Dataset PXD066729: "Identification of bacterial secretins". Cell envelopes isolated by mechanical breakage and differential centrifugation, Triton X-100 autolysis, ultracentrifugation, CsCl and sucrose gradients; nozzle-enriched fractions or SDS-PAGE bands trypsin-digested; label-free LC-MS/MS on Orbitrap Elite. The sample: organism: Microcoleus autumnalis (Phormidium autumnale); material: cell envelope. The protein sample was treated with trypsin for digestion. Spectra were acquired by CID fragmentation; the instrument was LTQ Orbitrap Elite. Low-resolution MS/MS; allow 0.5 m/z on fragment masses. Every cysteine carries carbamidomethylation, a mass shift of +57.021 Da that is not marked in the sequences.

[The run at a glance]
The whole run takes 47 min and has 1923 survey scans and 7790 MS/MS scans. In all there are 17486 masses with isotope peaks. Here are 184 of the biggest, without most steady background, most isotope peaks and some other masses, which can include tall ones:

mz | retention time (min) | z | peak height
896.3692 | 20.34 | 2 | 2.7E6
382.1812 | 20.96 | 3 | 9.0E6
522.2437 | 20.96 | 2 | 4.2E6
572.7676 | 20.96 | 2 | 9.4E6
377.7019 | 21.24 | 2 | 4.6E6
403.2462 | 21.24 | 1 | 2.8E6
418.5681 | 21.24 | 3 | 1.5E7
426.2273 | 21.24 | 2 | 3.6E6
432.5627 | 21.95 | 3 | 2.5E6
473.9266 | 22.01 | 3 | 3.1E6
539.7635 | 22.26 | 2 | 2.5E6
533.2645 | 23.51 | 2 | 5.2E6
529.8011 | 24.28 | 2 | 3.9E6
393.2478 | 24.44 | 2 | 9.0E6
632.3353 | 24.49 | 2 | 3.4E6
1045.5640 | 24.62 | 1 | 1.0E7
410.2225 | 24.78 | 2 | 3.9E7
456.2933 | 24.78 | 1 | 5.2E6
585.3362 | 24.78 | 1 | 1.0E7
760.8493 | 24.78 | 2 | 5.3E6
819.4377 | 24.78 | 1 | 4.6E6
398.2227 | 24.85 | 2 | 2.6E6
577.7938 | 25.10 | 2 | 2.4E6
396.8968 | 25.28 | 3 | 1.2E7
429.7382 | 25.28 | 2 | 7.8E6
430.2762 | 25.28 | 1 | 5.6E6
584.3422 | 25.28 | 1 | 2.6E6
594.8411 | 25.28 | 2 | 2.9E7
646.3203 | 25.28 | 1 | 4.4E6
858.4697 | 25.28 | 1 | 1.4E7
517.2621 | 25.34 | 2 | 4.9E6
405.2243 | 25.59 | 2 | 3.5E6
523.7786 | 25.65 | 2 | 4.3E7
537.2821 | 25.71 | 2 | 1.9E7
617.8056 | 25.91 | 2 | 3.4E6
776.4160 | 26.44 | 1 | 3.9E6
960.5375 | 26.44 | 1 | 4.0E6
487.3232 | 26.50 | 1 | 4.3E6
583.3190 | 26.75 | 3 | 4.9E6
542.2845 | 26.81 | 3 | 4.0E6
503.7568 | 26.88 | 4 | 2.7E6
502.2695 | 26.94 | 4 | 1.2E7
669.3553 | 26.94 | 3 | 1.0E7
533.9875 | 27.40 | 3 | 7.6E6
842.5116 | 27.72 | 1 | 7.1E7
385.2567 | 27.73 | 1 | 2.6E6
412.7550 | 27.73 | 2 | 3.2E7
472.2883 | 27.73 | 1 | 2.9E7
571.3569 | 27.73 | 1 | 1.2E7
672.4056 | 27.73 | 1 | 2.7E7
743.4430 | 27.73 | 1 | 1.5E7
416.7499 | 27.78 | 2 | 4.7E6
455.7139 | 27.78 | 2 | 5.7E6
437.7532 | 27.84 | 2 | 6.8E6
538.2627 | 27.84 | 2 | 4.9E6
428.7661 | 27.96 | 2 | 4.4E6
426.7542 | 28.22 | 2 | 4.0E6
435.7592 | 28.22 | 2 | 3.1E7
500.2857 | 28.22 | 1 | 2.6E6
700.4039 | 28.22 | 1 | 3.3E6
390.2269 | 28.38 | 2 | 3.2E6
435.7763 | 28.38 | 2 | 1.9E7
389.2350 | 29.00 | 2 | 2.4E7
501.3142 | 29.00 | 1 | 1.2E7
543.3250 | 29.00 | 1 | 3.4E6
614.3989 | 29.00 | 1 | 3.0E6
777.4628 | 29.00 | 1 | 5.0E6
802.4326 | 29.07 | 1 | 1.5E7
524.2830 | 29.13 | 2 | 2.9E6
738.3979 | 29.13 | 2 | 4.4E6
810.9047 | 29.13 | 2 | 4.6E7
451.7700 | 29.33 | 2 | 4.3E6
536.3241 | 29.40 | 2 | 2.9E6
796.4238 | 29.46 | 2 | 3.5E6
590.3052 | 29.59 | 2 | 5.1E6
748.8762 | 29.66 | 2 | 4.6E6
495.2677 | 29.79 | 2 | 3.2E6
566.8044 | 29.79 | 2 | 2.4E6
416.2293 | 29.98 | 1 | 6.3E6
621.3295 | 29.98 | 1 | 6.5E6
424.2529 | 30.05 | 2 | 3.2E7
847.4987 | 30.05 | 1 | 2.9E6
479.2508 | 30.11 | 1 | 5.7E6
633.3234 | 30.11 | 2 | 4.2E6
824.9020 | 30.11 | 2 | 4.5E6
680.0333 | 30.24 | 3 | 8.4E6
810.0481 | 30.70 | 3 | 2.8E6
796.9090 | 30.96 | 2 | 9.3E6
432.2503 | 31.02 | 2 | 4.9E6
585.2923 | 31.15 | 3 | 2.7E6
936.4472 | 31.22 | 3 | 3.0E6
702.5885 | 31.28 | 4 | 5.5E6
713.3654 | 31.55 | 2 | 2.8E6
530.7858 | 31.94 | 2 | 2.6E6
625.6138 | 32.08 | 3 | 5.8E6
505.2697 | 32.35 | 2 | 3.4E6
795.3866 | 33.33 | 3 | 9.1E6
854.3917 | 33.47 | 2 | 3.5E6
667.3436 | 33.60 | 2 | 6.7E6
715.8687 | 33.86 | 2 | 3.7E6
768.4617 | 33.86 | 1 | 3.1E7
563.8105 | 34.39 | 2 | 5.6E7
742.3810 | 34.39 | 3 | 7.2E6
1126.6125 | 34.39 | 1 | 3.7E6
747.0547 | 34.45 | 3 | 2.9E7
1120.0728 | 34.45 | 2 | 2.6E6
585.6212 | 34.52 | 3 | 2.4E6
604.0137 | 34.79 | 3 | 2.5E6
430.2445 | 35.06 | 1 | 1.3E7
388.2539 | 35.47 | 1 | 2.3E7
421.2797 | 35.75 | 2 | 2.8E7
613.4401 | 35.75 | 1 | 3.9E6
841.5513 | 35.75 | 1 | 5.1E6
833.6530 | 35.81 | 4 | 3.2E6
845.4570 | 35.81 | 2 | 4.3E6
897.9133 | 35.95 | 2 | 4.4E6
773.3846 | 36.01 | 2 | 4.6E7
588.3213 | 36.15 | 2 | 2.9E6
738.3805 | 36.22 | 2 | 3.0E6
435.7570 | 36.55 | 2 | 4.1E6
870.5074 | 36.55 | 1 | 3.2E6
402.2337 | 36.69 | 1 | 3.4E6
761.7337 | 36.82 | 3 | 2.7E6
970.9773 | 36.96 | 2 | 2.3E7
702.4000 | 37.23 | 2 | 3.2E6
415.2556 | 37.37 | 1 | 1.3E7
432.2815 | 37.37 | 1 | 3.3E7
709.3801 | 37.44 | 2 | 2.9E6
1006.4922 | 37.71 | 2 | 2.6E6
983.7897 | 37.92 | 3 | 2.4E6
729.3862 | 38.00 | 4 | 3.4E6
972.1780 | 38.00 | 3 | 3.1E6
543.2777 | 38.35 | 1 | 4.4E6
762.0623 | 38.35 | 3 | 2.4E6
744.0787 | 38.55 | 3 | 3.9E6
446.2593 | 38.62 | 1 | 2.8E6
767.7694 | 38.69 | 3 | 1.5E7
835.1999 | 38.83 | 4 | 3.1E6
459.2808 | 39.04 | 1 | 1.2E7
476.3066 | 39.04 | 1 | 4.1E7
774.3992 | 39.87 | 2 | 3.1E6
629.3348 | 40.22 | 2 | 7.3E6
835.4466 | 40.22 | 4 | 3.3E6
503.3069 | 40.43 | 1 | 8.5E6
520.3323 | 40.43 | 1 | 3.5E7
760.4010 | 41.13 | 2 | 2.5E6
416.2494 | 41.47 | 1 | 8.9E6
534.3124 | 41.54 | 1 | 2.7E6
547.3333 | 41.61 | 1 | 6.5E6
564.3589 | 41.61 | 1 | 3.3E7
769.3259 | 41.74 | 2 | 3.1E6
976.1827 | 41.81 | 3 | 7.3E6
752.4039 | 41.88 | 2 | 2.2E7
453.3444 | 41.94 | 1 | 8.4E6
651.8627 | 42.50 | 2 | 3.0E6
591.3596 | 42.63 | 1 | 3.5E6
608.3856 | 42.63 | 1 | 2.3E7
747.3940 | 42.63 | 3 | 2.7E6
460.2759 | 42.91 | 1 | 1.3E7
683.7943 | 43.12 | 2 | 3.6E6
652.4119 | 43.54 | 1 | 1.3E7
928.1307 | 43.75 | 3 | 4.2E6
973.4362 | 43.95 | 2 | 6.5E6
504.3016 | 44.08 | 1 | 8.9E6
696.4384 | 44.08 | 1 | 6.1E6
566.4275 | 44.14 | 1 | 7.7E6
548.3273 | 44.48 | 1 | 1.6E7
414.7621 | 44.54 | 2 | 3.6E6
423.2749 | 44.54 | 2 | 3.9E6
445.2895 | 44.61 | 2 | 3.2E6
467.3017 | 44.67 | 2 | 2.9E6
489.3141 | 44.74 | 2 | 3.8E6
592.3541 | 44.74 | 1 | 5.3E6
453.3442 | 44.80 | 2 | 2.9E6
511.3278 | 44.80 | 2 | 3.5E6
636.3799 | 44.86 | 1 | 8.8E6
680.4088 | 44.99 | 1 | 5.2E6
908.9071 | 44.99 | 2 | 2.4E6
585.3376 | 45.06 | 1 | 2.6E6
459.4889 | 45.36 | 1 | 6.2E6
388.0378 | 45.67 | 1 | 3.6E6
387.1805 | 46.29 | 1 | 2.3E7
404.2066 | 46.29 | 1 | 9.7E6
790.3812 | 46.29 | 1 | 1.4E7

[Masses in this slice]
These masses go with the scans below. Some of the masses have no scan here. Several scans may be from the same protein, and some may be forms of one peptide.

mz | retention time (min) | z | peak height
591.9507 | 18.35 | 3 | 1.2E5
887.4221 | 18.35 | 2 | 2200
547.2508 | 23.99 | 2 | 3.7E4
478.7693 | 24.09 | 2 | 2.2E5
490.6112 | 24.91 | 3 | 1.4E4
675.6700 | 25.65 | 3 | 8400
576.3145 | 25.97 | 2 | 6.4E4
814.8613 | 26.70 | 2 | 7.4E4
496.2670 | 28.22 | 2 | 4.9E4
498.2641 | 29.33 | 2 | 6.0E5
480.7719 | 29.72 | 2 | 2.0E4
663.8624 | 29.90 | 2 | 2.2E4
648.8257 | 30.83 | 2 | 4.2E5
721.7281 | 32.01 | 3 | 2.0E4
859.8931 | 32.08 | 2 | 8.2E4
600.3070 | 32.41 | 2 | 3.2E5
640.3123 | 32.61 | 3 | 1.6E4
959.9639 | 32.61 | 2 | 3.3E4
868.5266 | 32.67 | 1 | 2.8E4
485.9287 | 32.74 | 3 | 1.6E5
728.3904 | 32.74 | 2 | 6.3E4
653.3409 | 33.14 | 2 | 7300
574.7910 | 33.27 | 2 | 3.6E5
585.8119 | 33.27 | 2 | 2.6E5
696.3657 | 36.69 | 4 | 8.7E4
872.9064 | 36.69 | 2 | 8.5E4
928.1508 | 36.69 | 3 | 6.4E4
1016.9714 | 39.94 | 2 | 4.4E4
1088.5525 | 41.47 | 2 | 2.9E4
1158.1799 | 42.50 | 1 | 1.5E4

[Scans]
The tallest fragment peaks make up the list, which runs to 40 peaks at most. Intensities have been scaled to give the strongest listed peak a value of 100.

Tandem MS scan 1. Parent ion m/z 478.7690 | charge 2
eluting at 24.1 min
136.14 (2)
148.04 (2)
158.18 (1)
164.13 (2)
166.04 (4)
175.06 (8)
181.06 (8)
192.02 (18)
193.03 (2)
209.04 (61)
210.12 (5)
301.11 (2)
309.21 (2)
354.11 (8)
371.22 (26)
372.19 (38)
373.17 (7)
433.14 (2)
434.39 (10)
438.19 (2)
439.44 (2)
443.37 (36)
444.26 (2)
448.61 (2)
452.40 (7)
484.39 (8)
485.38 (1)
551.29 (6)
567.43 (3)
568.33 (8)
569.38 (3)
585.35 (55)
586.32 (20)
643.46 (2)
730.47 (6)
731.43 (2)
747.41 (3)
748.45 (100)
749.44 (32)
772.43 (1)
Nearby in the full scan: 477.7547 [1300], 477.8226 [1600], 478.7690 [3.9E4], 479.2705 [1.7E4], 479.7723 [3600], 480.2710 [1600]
Rank 1: AHYTIPVR [high, 99%]
Fragment matches:
m/z 175.06: y1
m/z 371.22: y3
m/z 484.39: y4
m/z 585.35: y5
m/z 748.45: y6
m/z 443.37: y7^2+
m/z 209.04: b2
m/z 372.19: b3
m/z 586.32: b5
m/z 567.43: y5-H2O
m/z 730.47: y6-H2O
m/z 434.39: y7-H2O^2+
m/z 192.02: b2-NH3
m/z 354.11: b3-H2O
m/z 181.06: a2
m/z 136.14: immonium Y
m/z 373.17: b3 13C
m/z 485.38: y4 13C
m/z 749.44: y6 13C

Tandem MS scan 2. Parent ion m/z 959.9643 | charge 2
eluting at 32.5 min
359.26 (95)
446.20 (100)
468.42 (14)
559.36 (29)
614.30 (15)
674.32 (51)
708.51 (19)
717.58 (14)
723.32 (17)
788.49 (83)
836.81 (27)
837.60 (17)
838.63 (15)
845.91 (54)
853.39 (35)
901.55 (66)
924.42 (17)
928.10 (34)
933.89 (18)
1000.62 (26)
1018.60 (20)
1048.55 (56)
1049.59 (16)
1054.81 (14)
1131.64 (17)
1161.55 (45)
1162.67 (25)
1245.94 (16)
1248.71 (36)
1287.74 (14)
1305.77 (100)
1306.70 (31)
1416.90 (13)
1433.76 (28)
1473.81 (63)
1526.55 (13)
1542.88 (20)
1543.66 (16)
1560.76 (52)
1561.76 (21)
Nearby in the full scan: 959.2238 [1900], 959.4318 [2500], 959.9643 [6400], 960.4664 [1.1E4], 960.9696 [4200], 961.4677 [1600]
Rank 1: EVQEQGSLM(+15.99)LNDLSPSR [high, 99%]
Fragment matches:
m/z 359.26: y3
m/z 446.20: y4
m/z 559.36: y5
m/z 674.32: y6
m/z 788.49: y7
m/z 901.55: y8
m/z 1048.55: y9
m/z 1161.55: y10
m/z 1248.71: y11
m/z 1305.77: y12
m/z 1433.76: y13
m/z 717.58: y13^2+
m/z 845.91: y15^2+
m/z 614.30: b5
m/z 1018.60: b9
m/z 1131.64: b10
m/z 1473.81: b13
m/z 1560.76: b14
m/z 1287.74: y12-H2O
m/z 708.51: y13-H2O^2+
m/z 853.39: b8-H2O
m/z 1000.62: b9-H2O
m/z 1542.88: b14-H2O
m/z 1049.59: y9 13C
m/z 1162.67: y10 13C
m/z 1306.70: y12 13C
m/z 1561.76: b14 13C

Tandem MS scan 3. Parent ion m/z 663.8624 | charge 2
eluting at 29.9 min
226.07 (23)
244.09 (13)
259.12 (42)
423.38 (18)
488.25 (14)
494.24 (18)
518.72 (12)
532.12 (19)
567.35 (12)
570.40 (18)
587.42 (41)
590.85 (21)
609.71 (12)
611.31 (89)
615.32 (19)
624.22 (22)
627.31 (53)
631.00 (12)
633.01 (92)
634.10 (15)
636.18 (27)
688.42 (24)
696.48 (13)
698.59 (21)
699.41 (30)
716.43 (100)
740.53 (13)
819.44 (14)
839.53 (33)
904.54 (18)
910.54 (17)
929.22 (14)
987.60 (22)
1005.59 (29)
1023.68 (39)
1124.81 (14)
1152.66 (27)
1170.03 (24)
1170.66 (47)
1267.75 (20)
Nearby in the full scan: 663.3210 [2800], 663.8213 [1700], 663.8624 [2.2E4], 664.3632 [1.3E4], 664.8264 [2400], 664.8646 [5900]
Rank 1: RFLAVESTTFR [high, 99%]
Fragment matches:
m/z 423.38: y3
m/z 611.31: y5
m/z 740.53: y6
m/z 839.53: y7
m/z 910.54: y8
m/z 1023.68: y9
m/z 1170.66: y10
m/z 488.25: b4
m/z 587.42: b5
m/z 716.43: b6
m/z 904.54: b8
m/z 1005.59: b9
m/z 1152.66: b10
m/z 570.40: b5-NH3
m/z 699.41: b6-NH3
m/z 987.60: b9-H2O
m/z 688.42: a6

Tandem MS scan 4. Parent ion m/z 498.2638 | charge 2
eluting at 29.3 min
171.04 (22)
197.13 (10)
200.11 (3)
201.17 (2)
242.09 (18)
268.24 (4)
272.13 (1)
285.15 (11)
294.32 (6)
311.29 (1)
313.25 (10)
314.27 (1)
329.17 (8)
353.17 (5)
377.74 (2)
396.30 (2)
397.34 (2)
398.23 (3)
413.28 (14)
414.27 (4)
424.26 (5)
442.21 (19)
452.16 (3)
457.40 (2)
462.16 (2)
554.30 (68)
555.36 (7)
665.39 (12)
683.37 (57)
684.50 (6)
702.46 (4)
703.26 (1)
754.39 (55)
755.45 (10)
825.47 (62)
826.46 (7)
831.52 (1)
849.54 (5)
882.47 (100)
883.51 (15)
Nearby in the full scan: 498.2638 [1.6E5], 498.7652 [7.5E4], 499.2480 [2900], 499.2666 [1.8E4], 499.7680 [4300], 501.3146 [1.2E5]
Rank 1: IGAAEPYFK [high, 99%]
Fragment matches:
m/z 294.32: y2
m/z 554.30: y4
m/z 683.37: y5
m/z 754.39: y6
m/z 825.47: y7
m/z 413.28: y7^2+
m/z 882.47: y8
m/z 171.04: b2
m/z 242.09: b3
m/z 313.25: b4
m/z 442.21: b5
m/z 702.46: b7
m/z 849.54: b8
m/z 665.39: y5-H2O
m/z 424.26: b5-H2O
m/z 285.15: a4
m/z 555.36: y4 13C
m/z 755.45: y6 13C
m/z 826.46: y7 13C
m/z 883.51: y8 13C

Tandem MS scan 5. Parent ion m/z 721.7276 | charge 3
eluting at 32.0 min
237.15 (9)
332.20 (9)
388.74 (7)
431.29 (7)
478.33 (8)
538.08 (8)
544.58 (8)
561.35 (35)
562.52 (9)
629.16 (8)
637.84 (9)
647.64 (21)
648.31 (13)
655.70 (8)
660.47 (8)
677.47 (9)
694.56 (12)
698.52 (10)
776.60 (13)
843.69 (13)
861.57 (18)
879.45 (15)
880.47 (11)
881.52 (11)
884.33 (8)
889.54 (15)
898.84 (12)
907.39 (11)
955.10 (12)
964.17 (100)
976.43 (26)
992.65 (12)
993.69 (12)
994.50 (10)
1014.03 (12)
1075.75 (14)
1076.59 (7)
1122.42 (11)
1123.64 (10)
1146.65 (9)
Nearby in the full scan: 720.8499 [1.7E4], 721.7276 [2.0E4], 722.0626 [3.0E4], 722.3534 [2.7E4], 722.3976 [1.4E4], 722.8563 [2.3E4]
Rank 1: HVLQGAVALQAVDYHSSLVR [high, 99%]
Fragment matches:
m/z 561.35: y5
m/z 698.52: y6
m/z 861.57: y7
m/z 431.29: y7^2+
m/z 976.43: y8
m/z 1075.75: y9
m/z 1146.65: y10
m/z 637.84: y11^2+
m/z 694.56: y12^2+
m/z 843.69: y16^2+
m/z 907.39: y17^2+
m/z 964.17: y18^2+
m/z 1014.03: y19^2+
m/z 237.15: b2
m/z 478.33: b4
m/z 776.60: b8
m/z 388.74: b8^2+
m/z 889.54: b9
m/z 629.16: y11-H2O^2+
m/z 955.10: y18-H2O^2+
m/z 332.20: b3-H2O
m/z 677.47: a7
m/z 562.52: y5 13C
m/z 1076.59: y9 13C

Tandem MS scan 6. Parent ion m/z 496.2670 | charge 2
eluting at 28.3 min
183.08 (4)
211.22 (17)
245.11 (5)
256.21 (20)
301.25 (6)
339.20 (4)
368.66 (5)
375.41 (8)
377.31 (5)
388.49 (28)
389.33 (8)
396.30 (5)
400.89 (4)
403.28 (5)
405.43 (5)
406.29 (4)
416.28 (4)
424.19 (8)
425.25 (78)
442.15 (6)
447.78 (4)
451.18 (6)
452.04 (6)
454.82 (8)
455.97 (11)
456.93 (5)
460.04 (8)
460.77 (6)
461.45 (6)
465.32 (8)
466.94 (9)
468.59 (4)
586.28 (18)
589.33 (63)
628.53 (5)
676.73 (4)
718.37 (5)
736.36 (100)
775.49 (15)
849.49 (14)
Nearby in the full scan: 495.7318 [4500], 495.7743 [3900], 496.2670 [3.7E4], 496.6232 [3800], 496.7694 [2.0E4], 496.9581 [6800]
Rank 1: AAIFN(+0.98)GVNGK [low, 50%]; else AAIFNGVN(+0.98)GK [very low, 20%]
These differ only in where the modification sits.
Fragment matches (first sequence):
m/z 589.33: y6
m/z 736.36: y7
m/z 849.49: y8
m/z 425.25: y8^2+
m/z 460.77: y9^2+
m/z 256.21: b3
m/z 403.28: b4
m/z 301.25: y3-NH3
m/z 718.37: y7-H2O
m/z 375.41: a4

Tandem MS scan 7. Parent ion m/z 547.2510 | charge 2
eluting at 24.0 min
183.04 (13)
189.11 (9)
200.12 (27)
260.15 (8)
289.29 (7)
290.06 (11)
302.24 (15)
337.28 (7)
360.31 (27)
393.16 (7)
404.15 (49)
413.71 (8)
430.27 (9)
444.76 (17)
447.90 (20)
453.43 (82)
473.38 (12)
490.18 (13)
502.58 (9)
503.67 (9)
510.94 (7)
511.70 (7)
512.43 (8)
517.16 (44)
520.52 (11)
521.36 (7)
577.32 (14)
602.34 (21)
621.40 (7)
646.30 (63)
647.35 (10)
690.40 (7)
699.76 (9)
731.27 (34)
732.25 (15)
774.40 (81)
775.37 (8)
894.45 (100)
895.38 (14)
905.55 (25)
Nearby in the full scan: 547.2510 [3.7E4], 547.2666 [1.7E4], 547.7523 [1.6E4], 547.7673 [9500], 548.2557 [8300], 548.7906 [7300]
Rank 1: ETMQSLNDR [medium, 75%]
Fragment matches:
m/z 290.06: y2
m/z 404.15: y3
m/z 517.16: y4
m/z 490.18: b4
m/z 690.40: b6

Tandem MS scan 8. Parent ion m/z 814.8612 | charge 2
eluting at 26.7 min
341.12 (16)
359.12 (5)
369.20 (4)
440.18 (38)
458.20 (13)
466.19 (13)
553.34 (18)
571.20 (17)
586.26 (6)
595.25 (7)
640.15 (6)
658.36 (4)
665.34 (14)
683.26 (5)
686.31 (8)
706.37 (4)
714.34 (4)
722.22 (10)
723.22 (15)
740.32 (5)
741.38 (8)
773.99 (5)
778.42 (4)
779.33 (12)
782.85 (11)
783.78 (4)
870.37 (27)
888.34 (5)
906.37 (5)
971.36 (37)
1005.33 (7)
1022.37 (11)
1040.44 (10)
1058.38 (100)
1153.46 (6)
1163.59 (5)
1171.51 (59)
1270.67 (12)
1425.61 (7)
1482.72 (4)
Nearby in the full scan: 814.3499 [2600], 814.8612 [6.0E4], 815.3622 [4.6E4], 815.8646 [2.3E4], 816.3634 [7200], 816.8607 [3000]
Rank 1: DAATVISTM(+15.99)QEDM(+15.99)GK [high, 99%]
Fragment matches:
m/z 466.19: y4
m/z 595.25: y5
m/z 723.22: y6
m/z 870.37: y7
m/z 971.36: y8
m/z 1058.38: y9
m/z 1171.51: y10
m/z 586.26: y10^2+
m/z 1270.67: y11
m/z 686.31: y12^2+
m/z 722.22: y13^2+
m/z 359.12: b4
m/z 458.20: b5
m/z 571.20: b6
m/z 658.36: b7
m/z 906.37: b9
m/z 1163.59: b11
m/z 1482.72: b14
m/z 706.37: y6-NH3
m/z 1040.44: y9-H2O
m/z 1153.46: y10-H2O
m/z 341.12: b4-H2O
m/z 440.18: b5-H2O
m/z 553.34: b6-H2O
m/z 741.38: b8-H2O
m/z 888.34: b9-H2O

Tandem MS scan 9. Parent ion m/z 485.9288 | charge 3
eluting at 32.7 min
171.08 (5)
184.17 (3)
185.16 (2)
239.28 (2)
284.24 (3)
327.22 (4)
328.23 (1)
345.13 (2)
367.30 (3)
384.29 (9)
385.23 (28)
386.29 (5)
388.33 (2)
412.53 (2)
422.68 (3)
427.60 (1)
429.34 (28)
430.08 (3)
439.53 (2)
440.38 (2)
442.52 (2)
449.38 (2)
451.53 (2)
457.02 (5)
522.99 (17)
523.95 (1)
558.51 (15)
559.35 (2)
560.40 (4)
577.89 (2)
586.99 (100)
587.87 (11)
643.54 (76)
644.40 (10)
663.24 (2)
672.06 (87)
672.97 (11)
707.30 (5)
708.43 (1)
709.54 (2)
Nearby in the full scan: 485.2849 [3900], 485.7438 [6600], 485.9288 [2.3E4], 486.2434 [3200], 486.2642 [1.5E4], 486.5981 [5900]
Rank 1: LGLGASLHFGDNVR [high, 99%]
Fragment matches:
m/z 560.40: y5
m/z 707.30: y6
m/z 422.68: y7^2+
m/z 522.99: y9^2+
m/z 558.51: y10^2+
m/z 586.99: y11^2+
m/z 643.54: y12^2+
m/z 429.34: y12^3+
m/z 672.06: y13^2+
m/z 171.08: b2
m/z 284.24: b3
m/z 384.29: a5
m/z 708.43: y6 13C

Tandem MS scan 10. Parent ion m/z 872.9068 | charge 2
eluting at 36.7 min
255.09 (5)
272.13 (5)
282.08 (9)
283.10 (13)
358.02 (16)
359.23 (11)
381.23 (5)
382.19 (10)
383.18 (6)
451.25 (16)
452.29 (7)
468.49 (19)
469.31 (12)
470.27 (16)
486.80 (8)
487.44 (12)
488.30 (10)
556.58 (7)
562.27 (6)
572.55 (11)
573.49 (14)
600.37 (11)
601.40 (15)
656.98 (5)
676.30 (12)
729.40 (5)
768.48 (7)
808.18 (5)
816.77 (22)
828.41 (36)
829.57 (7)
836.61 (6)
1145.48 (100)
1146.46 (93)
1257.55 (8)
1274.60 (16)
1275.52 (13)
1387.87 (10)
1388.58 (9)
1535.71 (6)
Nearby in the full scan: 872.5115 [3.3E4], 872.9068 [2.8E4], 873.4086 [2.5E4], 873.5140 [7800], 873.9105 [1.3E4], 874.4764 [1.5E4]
Rank 1: LPFLEPADADDSDSPR [high, 99%]
Fragment matches:
m/z 272.13: y2
m/z 359.23: y3
m/z 676.30: y6
m/z 1145.48: y11
m/z 573.49: y11^2+
m/z 1274.60: y12
m/z 816.77: y15^2+
m/z 600.37: b5
m/z 768.48: b7
m/z 255.09: y2-NH3
m/z 1257.55: y12-NH3
m/z 1275.52: y12 13C

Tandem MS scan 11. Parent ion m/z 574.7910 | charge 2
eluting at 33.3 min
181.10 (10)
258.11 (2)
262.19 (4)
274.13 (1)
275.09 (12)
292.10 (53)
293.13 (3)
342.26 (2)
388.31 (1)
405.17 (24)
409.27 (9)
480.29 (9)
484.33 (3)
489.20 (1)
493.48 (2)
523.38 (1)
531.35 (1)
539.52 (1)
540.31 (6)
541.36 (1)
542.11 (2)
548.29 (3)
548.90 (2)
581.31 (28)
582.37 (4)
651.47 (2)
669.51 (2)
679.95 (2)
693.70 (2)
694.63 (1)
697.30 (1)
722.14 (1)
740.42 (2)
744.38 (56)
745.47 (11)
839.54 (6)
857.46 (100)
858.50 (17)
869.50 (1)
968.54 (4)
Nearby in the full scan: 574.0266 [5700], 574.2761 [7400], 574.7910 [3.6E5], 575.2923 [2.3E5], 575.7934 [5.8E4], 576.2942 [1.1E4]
Rank 1: YQLYTAFSR [high, 99%]
Fragment matches:
m/z 262.19: y2
m/z 409.27: y3
m/z 480.29: y4
m/z 581.31: y5
m/z 744.38: y6
m/z 857.46: y7
m/z 493.48: y8^2+
m/z 292.10: b2
m/z 405.17: b3
m/z 669.51: b5
m/z 740.42: b6
m/z 839.54: y7-H2O
m/z 968.54: y8-NH3
m/z 484.33: y8-H2O^2+
m/z 274.13: b2-H2O
m/z 275.09: b2-NH3
m/z 540.31: a4
m/z 582.37: y5 13C
m/z 745.47: y6 13C
m/z 858.50: y7 13C

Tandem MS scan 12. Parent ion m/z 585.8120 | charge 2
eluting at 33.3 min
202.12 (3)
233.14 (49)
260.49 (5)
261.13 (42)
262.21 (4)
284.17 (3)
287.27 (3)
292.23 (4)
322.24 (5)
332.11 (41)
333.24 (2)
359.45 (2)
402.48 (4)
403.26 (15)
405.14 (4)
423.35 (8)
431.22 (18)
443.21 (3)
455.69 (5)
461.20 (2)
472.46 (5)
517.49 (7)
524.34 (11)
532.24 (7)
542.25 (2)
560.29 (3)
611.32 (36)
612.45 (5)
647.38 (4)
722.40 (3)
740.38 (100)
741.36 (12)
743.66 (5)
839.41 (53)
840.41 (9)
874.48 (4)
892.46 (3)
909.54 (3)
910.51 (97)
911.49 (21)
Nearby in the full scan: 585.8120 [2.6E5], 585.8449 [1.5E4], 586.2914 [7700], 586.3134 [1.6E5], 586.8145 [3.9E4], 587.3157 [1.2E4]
Relative to scan 3, this peptide measures about 156.10 Da lighter. Recurring here: that scan's y3, y5, y6, y7 and y8. Shifted by that mass: scan 3's b4 to 332.11 (b3 here), b5 to 431.22 (b4 here), b6 to 560.29 (b5 here).
Rank 1: FLAVESTTFR [high, 99%]
Fragment matches:
m/z 322.24: y2
m/z 423.35: y3
m/z 524.34: y4
m/z 611.32: y5
m/z 740.38: y6
m/z 839.41: y7
m/z 910.51: y8
m/z 261.13: b2
m/z 332.11: b3
m/z 431.22: b4
m/z 560.29: b5
m/z 647.38: b6
m/z 405.14: y3-H2O
m/z 722.40: y6-H2O
m/z 892.46: y8-H2O
m/z 542.25: b5-H2O
m/z 233.14: a2
m/z 403.26: a4
m/z 612.45: y5 13C
m/z 741.36: y6 13C
m/z 840.41: y7 13C
m/z 911.49: y8 13C

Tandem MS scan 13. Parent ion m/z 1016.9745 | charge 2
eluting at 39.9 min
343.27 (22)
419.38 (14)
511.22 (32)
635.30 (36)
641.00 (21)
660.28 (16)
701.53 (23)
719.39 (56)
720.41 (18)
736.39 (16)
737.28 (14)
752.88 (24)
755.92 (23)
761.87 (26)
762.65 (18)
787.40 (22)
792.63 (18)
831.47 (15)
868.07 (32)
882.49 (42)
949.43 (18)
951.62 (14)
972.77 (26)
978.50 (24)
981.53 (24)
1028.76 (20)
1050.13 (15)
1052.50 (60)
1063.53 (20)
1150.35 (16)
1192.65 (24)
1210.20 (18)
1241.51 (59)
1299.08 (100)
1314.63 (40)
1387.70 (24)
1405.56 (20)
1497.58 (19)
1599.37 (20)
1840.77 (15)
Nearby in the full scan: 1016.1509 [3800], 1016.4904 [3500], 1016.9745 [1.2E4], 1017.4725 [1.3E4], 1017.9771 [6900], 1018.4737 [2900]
Rank 1: (-17.03)-QGLDNPQSGTGLYAETGWR [fairly high, 90%]
Fragment matches:
m/z 719.39: y6
m/z 882.49: y7
m/z 1052.50: y9
m/z 761.87: y14^2+
m/z 511.22: b5
m/z 736.39: b7
m/z 981.53: b10
m/z 1314.63: b13
m/z 343.27: y2-H2O
m/z 978.50: y8-NH3
m/z 1192.65: y11-H2O
m/z 752.88: y14-H2O^2+
m/z 1840.77: b18-H2O
m/z 720.41: y6 13C

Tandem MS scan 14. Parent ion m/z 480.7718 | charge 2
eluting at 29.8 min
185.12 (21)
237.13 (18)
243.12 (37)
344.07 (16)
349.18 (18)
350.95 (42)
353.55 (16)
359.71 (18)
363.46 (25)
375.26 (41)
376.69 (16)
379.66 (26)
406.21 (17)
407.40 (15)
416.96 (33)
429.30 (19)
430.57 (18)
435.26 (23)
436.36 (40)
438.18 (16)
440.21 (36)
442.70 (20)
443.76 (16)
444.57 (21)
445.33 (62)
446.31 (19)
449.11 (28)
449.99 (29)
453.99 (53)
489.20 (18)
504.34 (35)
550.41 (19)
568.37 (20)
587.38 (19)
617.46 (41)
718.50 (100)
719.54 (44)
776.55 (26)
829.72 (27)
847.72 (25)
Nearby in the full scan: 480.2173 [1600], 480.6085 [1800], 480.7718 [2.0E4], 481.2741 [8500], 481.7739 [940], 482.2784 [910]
Rank 1: IQ(+0.98)TLELSR [high, 99%]
Fragment matches:
m/z 375.26: y3
m/z 504.34: y4
m/z 617.46: y5
m/z 718.50: y6
m/z 359.71: y6^2+
m/z 243.12: b2
m/z 568.37: b5-H2O
m/z 429.30: a4
m/z 719.54: y6 13C

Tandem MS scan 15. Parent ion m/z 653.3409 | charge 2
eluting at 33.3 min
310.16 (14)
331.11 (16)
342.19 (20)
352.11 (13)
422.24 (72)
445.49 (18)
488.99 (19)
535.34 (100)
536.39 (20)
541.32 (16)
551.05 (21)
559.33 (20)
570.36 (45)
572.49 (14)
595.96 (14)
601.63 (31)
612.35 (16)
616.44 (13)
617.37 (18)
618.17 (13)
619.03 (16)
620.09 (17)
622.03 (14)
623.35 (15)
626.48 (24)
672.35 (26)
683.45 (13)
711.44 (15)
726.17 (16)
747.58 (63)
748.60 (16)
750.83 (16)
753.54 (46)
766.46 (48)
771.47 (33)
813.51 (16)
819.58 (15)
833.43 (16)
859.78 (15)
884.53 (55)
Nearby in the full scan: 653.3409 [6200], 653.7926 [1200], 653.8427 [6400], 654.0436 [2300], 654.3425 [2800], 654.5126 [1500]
Rank 1: ASGDDLLVLM(+15.99)QK [medium, 80%]
Fragment matches:
m/z 422.24: y3
m/z 535.34: y4
m/z 747.58: y6
m/z 331.11: b4
m/z 559.33: b6
m/z 672.35: b7
m/z 771.47: b8
m/z 884.53: b9
m/z 616.44: y5-H2O
m/z 617.37: y5-NH3
m/z 541.32: b6-H2O
m/z 536.39: y4 13C
m/z 748.60: y6 13C

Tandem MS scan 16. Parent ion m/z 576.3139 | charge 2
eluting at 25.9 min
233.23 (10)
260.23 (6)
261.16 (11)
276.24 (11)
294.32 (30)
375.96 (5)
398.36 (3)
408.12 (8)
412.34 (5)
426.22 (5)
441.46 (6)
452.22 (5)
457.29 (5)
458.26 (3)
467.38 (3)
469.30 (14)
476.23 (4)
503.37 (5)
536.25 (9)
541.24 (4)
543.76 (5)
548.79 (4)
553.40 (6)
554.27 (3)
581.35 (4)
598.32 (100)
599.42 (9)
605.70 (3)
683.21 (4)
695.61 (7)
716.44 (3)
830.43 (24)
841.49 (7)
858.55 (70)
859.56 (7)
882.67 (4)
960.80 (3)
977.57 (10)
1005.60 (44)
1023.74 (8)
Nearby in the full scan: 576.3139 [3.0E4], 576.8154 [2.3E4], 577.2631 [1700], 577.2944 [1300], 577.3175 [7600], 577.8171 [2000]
Compared with scan 4, this peptide measures about 156.10 Da heavier. Shared peaks include that scan's y2 and y8. Shifted by that mass: scan 4's b3 to 398.36 (b4 here), b4 to 469.30 (b5 here), b5 to 598.32 (b6 here), b7 to 858.55 (b8 here), b8 to 1005.60 (b9 here).
Rank 1: RIGAAEPYFK [high, 99%]
Fragment matches:
m/z 294.32: y2
m/z 457.29: y3
m/z 882.67: y8
m/z 398.36: b4
m/z 469.30: b5
m/z 598.32: b6
m/z 695.61: b7
m/z 858.55: b8
m/z 1005.60: b9
m/z 276.24: y2-H2O
m/z 536.25: y4-H2O
m/z 452.22: b5-NH3
m/z 581.35: b6-NH3
m/z 841.49: b8-NH3
m/z 441.46: a5
m/z 830.43: a8
m/z 977.57: y9-H2O or a9
m/z 599.42: b6 13C
m/z 859.56: b8 13C

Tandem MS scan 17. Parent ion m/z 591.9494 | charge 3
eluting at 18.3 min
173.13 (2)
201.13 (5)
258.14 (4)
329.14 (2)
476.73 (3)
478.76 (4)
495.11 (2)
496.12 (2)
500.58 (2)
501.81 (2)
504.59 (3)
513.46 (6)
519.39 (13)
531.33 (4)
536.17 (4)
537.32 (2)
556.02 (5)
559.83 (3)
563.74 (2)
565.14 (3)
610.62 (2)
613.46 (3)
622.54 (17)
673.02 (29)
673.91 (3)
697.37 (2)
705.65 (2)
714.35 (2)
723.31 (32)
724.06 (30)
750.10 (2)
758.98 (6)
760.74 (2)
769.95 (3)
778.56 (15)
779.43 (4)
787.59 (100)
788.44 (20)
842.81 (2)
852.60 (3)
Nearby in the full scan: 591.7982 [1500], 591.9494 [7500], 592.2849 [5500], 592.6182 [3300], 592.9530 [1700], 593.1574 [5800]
Rank 1: AEGATTATDNQEAGGKPR [high, 99%]
Fragment matches:
m/z 714.35: y7
m/z 478.76: y9^2+
m/z 622.54: y12^2+
m/z 673.02: y13^2+
m/z 723.31: y14^2+
m/z 758.98: y15^2+
m/z 787.59: y16^2+
m/z 201.13: b2
m/z 258.14: b3
m/z 329.14: b4
m/z 531.33: b6
m/z 697.37: y7-NH3
m/z 778.56: y16-H2O^2+
m/z 519.39: y16-H2O^3+
m/z 173.13: a2

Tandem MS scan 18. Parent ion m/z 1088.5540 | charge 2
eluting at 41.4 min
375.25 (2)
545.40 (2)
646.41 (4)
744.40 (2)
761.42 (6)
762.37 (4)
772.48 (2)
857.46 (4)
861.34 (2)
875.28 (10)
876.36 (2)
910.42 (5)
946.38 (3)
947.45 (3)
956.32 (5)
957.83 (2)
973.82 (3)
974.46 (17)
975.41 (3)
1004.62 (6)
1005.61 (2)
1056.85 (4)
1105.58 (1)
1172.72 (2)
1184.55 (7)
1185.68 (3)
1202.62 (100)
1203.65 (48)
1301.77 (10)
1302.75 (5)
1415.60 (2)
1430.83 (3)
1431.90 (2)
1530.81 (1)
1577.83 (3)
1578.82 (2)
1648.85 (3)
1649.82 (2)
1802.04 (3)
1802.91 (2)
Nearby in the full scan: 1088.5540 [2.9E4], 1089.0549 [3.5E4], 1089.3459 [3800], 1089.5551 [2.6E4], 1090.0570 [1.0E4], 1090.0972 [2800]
Rank 1: LVSDIAM(+15.99)EVPTGWDTGLSLR [high, 99%]
Fragment matches:
m/z 375.25: y3
m/z 545.40: y5
m/z 646.41: y6
m/z 761.42: y7
m/z 947.45: y8
m/z 1004.62: y9
m/z 1202.62: y11
m/z 1301.77: y12
m/z 1430.83: y13
m/z 1577.83: y14
m/z 1648.85: y15
m/z 875.28: b8
m/z 974.46: b9
m/z 1172.72: b11
m/z 1415.60: b13
m/z 1530.81: b14
m/z 1802.04: b17
m/z 744.40: y7-NH3
m/z 1184.55: y11-H2O
m/z 857.46: b8-H2O
m/z 956.32: b9-H2O
m/z 946.38: a9
m/z 876.36: b8 13C
m/z 975.41: b9 13C
m/z 1005.61: y9 13C
m/z 1203.65: y11 13C
m/z 1302.75: y12 13C
m/z 1431.90: y13 13C
m/z 1578.82: y14 13C
m/z 1649.82: y15 13C
m/z 1802.91: b17 13C

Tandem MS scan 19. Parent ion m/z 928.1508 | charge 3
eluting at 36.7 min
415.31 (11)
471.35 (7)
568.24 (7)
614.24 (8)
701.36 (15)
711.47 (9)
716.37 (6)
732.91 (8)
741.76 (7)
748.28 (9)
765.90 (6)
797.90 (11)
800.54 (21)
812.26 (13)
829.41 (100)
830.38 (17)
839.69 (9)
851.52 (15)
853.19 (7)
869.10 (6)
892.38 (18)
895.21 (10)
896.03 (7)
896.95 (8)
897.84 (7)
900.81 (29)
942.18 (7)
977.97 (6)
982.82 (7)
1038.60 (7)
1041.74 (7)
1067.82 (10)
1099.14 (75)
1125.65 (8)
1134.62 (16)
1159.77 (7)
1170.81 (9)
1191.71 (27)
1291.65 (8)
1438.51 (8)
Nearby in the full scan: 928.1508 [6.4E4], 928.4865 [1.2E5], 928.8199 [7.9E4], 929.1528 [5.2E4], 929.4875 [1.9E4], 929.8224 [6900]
Rank 1: ETGINAPHTAGM(+15.99)LFGVELVPFNRPAK [fairly high, 90%]
Fragment matches:
m/z 471.35: y4
m/z 829.41: y7
m/z 415.31: y7^2+
m/z 1041.74: y9
m/z 1170.81: y10
m/z 1099.14: y20^2+
m/z 1134.62: y21^2+
m/z 1191.71: y22^2+
m/z 851.52: y24^3+
m/z 977.97: b19^2+
m/z 1125.65: y21-H2O^2+
m/z 1291.65: b13-H2O
m/z 797.90: b16-H2O^2+
m/z 830.38: y7 13C

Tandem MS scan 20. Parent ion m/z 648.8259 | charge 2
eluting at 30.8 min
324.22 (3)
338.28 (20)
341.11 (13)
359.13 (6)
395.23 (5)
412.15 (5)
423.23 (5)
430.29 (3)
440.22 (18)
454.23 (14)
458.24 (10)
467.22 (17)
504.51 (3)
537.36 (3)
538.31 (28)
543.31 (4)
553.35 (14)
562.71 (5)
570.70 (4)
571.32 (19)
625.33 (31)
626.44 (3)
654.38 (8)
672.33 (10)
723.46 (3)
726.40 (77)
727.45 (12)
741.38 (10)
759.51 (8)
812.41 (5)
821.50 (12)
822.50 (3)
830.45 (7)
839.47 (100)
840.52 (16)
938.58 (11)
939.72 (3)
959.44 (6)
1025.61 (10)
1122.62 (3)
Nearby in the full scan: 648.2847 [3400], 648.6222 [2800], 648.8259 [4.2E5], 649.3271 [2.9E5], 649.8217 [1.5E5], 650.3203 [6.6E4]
Rank 1: GDVSVLTSAEYR [high, 99%]
Fragment matches:
m/z 338.28: y2
m/z 467.22: y3
m/z 538.31: y4
m/z 625.33: y5
m/z 726.40: y6
m/z 839.47: y7
m/z 938.58: y8
m/z 1025.61: y9
m/z 359.13: b4
m/z 458.24: b5
m/z 571.32: b6
m/z 672.33: b7
m/z 759.51: b8
m/z 830.45: b9
m/z 959.44: b10
m/z 1122.62: b11
m/z 821.50: y7-H2O
m/z 341.11: b4-H2O
m/z 440.22: b5-H2O
m/z 553.35: b6-H2O
m/z 654.38: b7-H2O
m/z 741.38: b8-H2O
m/z 812.41: b9-H2O
m/z 430.29: a5
m/z 543.31: a6
m/z 626.44: y5 13C
m/z 727.45: y6 13C
m/z 840.52: y7 13C
m/z 939.72: y8 13C

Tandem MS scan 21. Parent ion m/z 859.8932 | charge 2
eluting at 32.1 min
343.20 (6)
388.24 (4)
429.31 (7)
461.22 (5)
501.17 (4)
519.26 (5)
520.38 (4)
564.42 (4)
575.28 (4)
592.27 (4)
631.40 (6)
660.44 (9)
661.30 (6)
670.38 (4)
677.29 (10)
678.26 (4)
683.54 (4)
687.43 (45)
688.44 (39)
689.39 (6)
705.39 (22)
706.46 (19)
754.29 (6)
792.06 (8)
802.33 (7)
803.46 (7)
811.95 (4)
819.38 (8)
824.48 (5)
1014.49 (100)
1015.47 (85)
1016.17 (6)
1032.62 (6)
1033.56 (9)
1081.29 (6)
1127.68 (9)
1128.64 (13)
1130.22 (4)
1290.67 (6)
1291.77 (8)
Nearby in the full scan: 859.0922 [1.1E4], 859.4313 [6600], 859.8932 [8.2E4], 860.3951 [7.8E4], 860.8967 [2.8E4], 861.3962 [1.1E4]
Rank 1: WGGQYLPDDPEGTQR [fairly high, 90%]
Fragment matches:
m/z 461.22: y4
m/z 687.43: y6
m/z 1014.49: y9
m/z 1127.68: y10
m/z 1290.67: y11
m/z 429.31: b4
m/z 592.27: b5
m/z 705.39: b6
m/z 1032.62: b9
m/z 670.38: y6-NH3
m/z 575.28: b5-NH3
m/z 677.29: a6

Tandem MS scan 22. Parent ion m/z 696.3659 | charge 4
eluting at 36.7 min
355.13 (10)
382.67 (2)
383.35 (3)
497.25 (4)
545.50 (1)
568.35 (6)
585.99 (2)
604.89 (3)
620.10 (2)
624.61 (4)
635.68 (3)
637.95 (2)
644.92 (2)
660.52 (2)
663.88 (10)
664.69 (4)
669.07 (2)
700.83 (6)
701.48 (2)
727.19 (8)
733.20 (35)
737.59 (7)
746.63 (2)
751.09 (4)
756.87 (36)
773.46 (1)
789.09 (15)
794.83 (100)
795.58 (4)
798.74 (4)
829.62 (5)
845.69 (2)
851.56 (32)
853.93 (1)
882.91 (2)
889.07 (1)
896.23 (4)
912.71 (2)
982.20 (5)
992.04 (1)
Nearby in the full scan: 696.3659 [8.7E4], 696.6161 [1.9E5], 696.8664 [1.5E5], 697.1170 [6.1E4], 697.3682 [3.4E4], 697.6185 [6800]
Rank 1: ETGINAPHTAGM(+15.99)LFGVELVPFNRPAK [fairly high, 90%]
Fragment matches:
m/z 829.62: y7
m/z 663.88: y12^2+
m/z 737.59: y13^2+
m/z 896.23: y16^2+
m/z 982.20: y18^2+
m/z 700.83: y19^3+
m/z 733.20: y20^3+
m/z 756.87: y21^3+
m/z 794.83: y22^3+
m/z 851.56: y24^3+
m/z 789.09: y22-H2O^3+ or y22-NH3^3+

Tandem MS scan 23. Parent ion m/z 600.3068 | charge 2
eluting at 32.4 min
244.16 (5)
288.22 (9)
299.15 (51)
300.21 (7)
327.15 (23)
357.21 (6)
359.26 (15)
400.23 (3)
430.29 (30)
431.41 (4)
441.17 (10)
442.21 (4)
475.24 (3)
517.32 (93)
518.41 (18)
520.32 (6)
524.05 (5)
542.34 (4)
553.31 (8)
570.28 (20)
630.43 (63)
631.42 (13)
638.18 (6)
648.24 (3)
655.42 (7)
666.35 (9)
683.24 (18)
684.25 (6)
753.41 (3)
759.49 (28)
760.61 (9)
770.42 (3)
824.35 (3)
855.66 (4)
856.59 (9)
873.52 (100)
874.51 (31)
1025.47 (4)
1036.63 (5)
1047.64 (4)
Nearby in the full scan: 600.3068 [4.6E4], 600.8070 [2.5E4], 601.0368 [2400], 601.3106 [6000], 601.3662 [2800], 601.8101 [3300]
Rank 1: YYNELSAALR [high, 99%]
Fragment matches:
m/z 288.22: y2
m/z 359.26: y3
m/z 430.29: y4
m/z 517.32: y5
m/z 630.43: y6
m/z 759.49: y7
m/z 873.52: y8
m/z 1036.63: y9
m/z 327.15: b2
m/z 441.17: b3
m/z 570.28: b4
m/z 683.24: b5
m/z 770.42: b6
m/z 1025.47: b9
m/z 553.31: b4-NH3
m/z 666.35: b5-NH3
m/z 753.41: b6-NH3
m/z 824.35: b7-NH3
m/z 299.15: a2
m/z 542.34: a4
m/z 655.42: a5
m/z 431.41: y4 13C
m/z 442.21: b3 13C
m/z 518.41: y5 13C
m/z 631.42: y6 13C
m/z 684.25: b5 13C
m/z 760.61: y7 13C
m/z 874.51: y8 13C

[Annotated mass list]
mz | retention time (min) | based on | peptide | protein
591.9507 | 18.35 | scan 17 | AEGATTATDNQEAGGKPR | Bacterial surface antigen (D15) domain-containing protein (Q1DD26)
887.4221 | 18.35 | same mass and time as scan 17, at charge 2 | AEGATTATDNQEAGGKPR | Bacterial surface antigen (D15) domain-containing protein (Q1DD26)
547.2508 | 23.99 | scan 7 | ETMQSLNDR (uncertain) | -
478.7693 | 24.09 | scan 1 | AHYTIPVR | Porin (Q1D6H7)
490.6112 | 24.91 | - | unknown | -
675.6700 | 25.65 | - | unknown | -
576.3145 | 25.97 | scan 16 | RIGAAEPYFK | Porin (Q1D6H7)
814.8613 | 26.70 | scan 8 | DAATVISTM(+15.99)QEDM(+15.99)GK | Uncharacterized protein (Q1D5E0)
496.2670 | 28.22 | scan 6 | AAIFN(+0.98)GVNGK (only a guess) | Porin (Q1D031), if the peptide is right
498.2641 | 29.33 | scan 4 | IGAAEPYFK | Porin (Q1D6H7)
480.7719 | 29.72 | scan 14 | IQ(+0.98)TLELSR | Uncharacterized protein (Q1D5E0)
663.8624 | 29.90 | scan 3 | RFLAVESTTFR | Porin (Q1D6H7)
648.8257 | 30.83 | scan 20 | GDVSVLTSAEYR | Bacterial surface antigen (D15) domain-containing protein (Q1DD26)
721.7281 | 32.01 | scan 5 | HVLQGAVALQAVDYHSSLVR | Porin (Q1D031)
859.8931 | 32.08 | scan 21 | WGGQYLPDDPEGTQR | Bacterial surface antigen (D15) domain-containing protein (Q1DD26)
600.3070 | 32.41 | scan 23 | YYNELSAALR | Porin (Q1D6H7)
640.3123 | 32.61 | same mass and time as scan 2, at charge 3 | EVQEQGSLM(+15.99)LNDLSPSR | Uncharacterized protein (Q1D5E0)
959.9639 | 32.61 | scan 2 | EVQEQGSLM(+15.99)LNDLSPSR | Uncharacterized protein (Q1D5E0)
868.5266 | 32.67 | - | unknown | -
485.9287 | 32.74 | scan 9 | LGLGASLHFGDNVR | Bacterial surface antigen (D15) domain-containing protein (Q1DD26)
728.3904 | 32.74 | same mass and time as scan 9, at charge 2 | LGLGASLHFGDNVR | Bacterial surface antigen (D15) domain-containing protein (Q1DD26)
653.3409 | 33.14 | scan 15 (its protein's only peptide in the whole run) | ASGDDLLVLM(+15.99)QK (uncertain) | SbsA Ig-like domain-containing protein (Q1D1B8), if the peptide is right (rests on one peptide)
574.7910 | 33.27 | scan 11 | YQLYTAFSR | Porin (Q1D6H7)
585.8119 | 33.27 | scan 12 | FLAVESTTFR | Porin (Q1D6H7)
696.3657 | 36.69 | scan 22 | ETGINAPHTAGM(+15.99)LFGVELVPFNRPAK | Porin (Q1D6H7)
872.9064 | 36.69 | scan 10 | LPFLEPADADDSDSPR | Bacterial surface antigen (D15) domain-containing protein (Q1DD26)
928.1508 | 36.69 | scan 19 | ETGINAPHTAGM(+15.99)LFGVELVPFNRPAK | Porin (Q1D6H7)
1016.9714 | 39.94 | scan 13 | (-17.03)-QGLDNPQSGTGLYAETGWR | Porin (Q1D031)
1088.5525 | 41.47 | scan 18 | LVSDIAM(+15.99)EVPTGWDTGLSLR | Bacterial surface antigen (D15) domain-containing protein (Q1DD26)
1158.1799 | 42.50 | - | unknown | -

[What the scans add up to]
- Scans 1, 3, 4, 11, 12, 16, 19, 22 and 23: 8 peptides of Porin (MXAN_3553, Q1D6H7, Myxococcus xanthus). These scans cover residues 220-246, 279-304, 324-333 and 412-422 of its 431 residues.
- Scans 2, 8 and 14: 3 peptides of Uncharacterized protein (MXAN_3953, Q1D5E0, Myxococcus xanthus). These scans cover residues 621-635, 658-665 and 702-718 of its 857 residues.
- Scans 5 and 13: 2 peptides of Porin (MXAN_5855, Q1D031, Myxococcus xanthus). These scans cover residues 147-166 and 298-316 of its 385 residues. Scan 6 may belong here too.
- Scans 9, 10, 17, 18, 20 and 21: 6 peptides of Bacterial surface antigen (D15) domain-containing protein (MXAN_1188, Q1DD26, Myxococcus xanthus). These scans cover residues 51-68, 359-374, 493-507, 690-709, 742-753 and 777-790 of its 815 residues.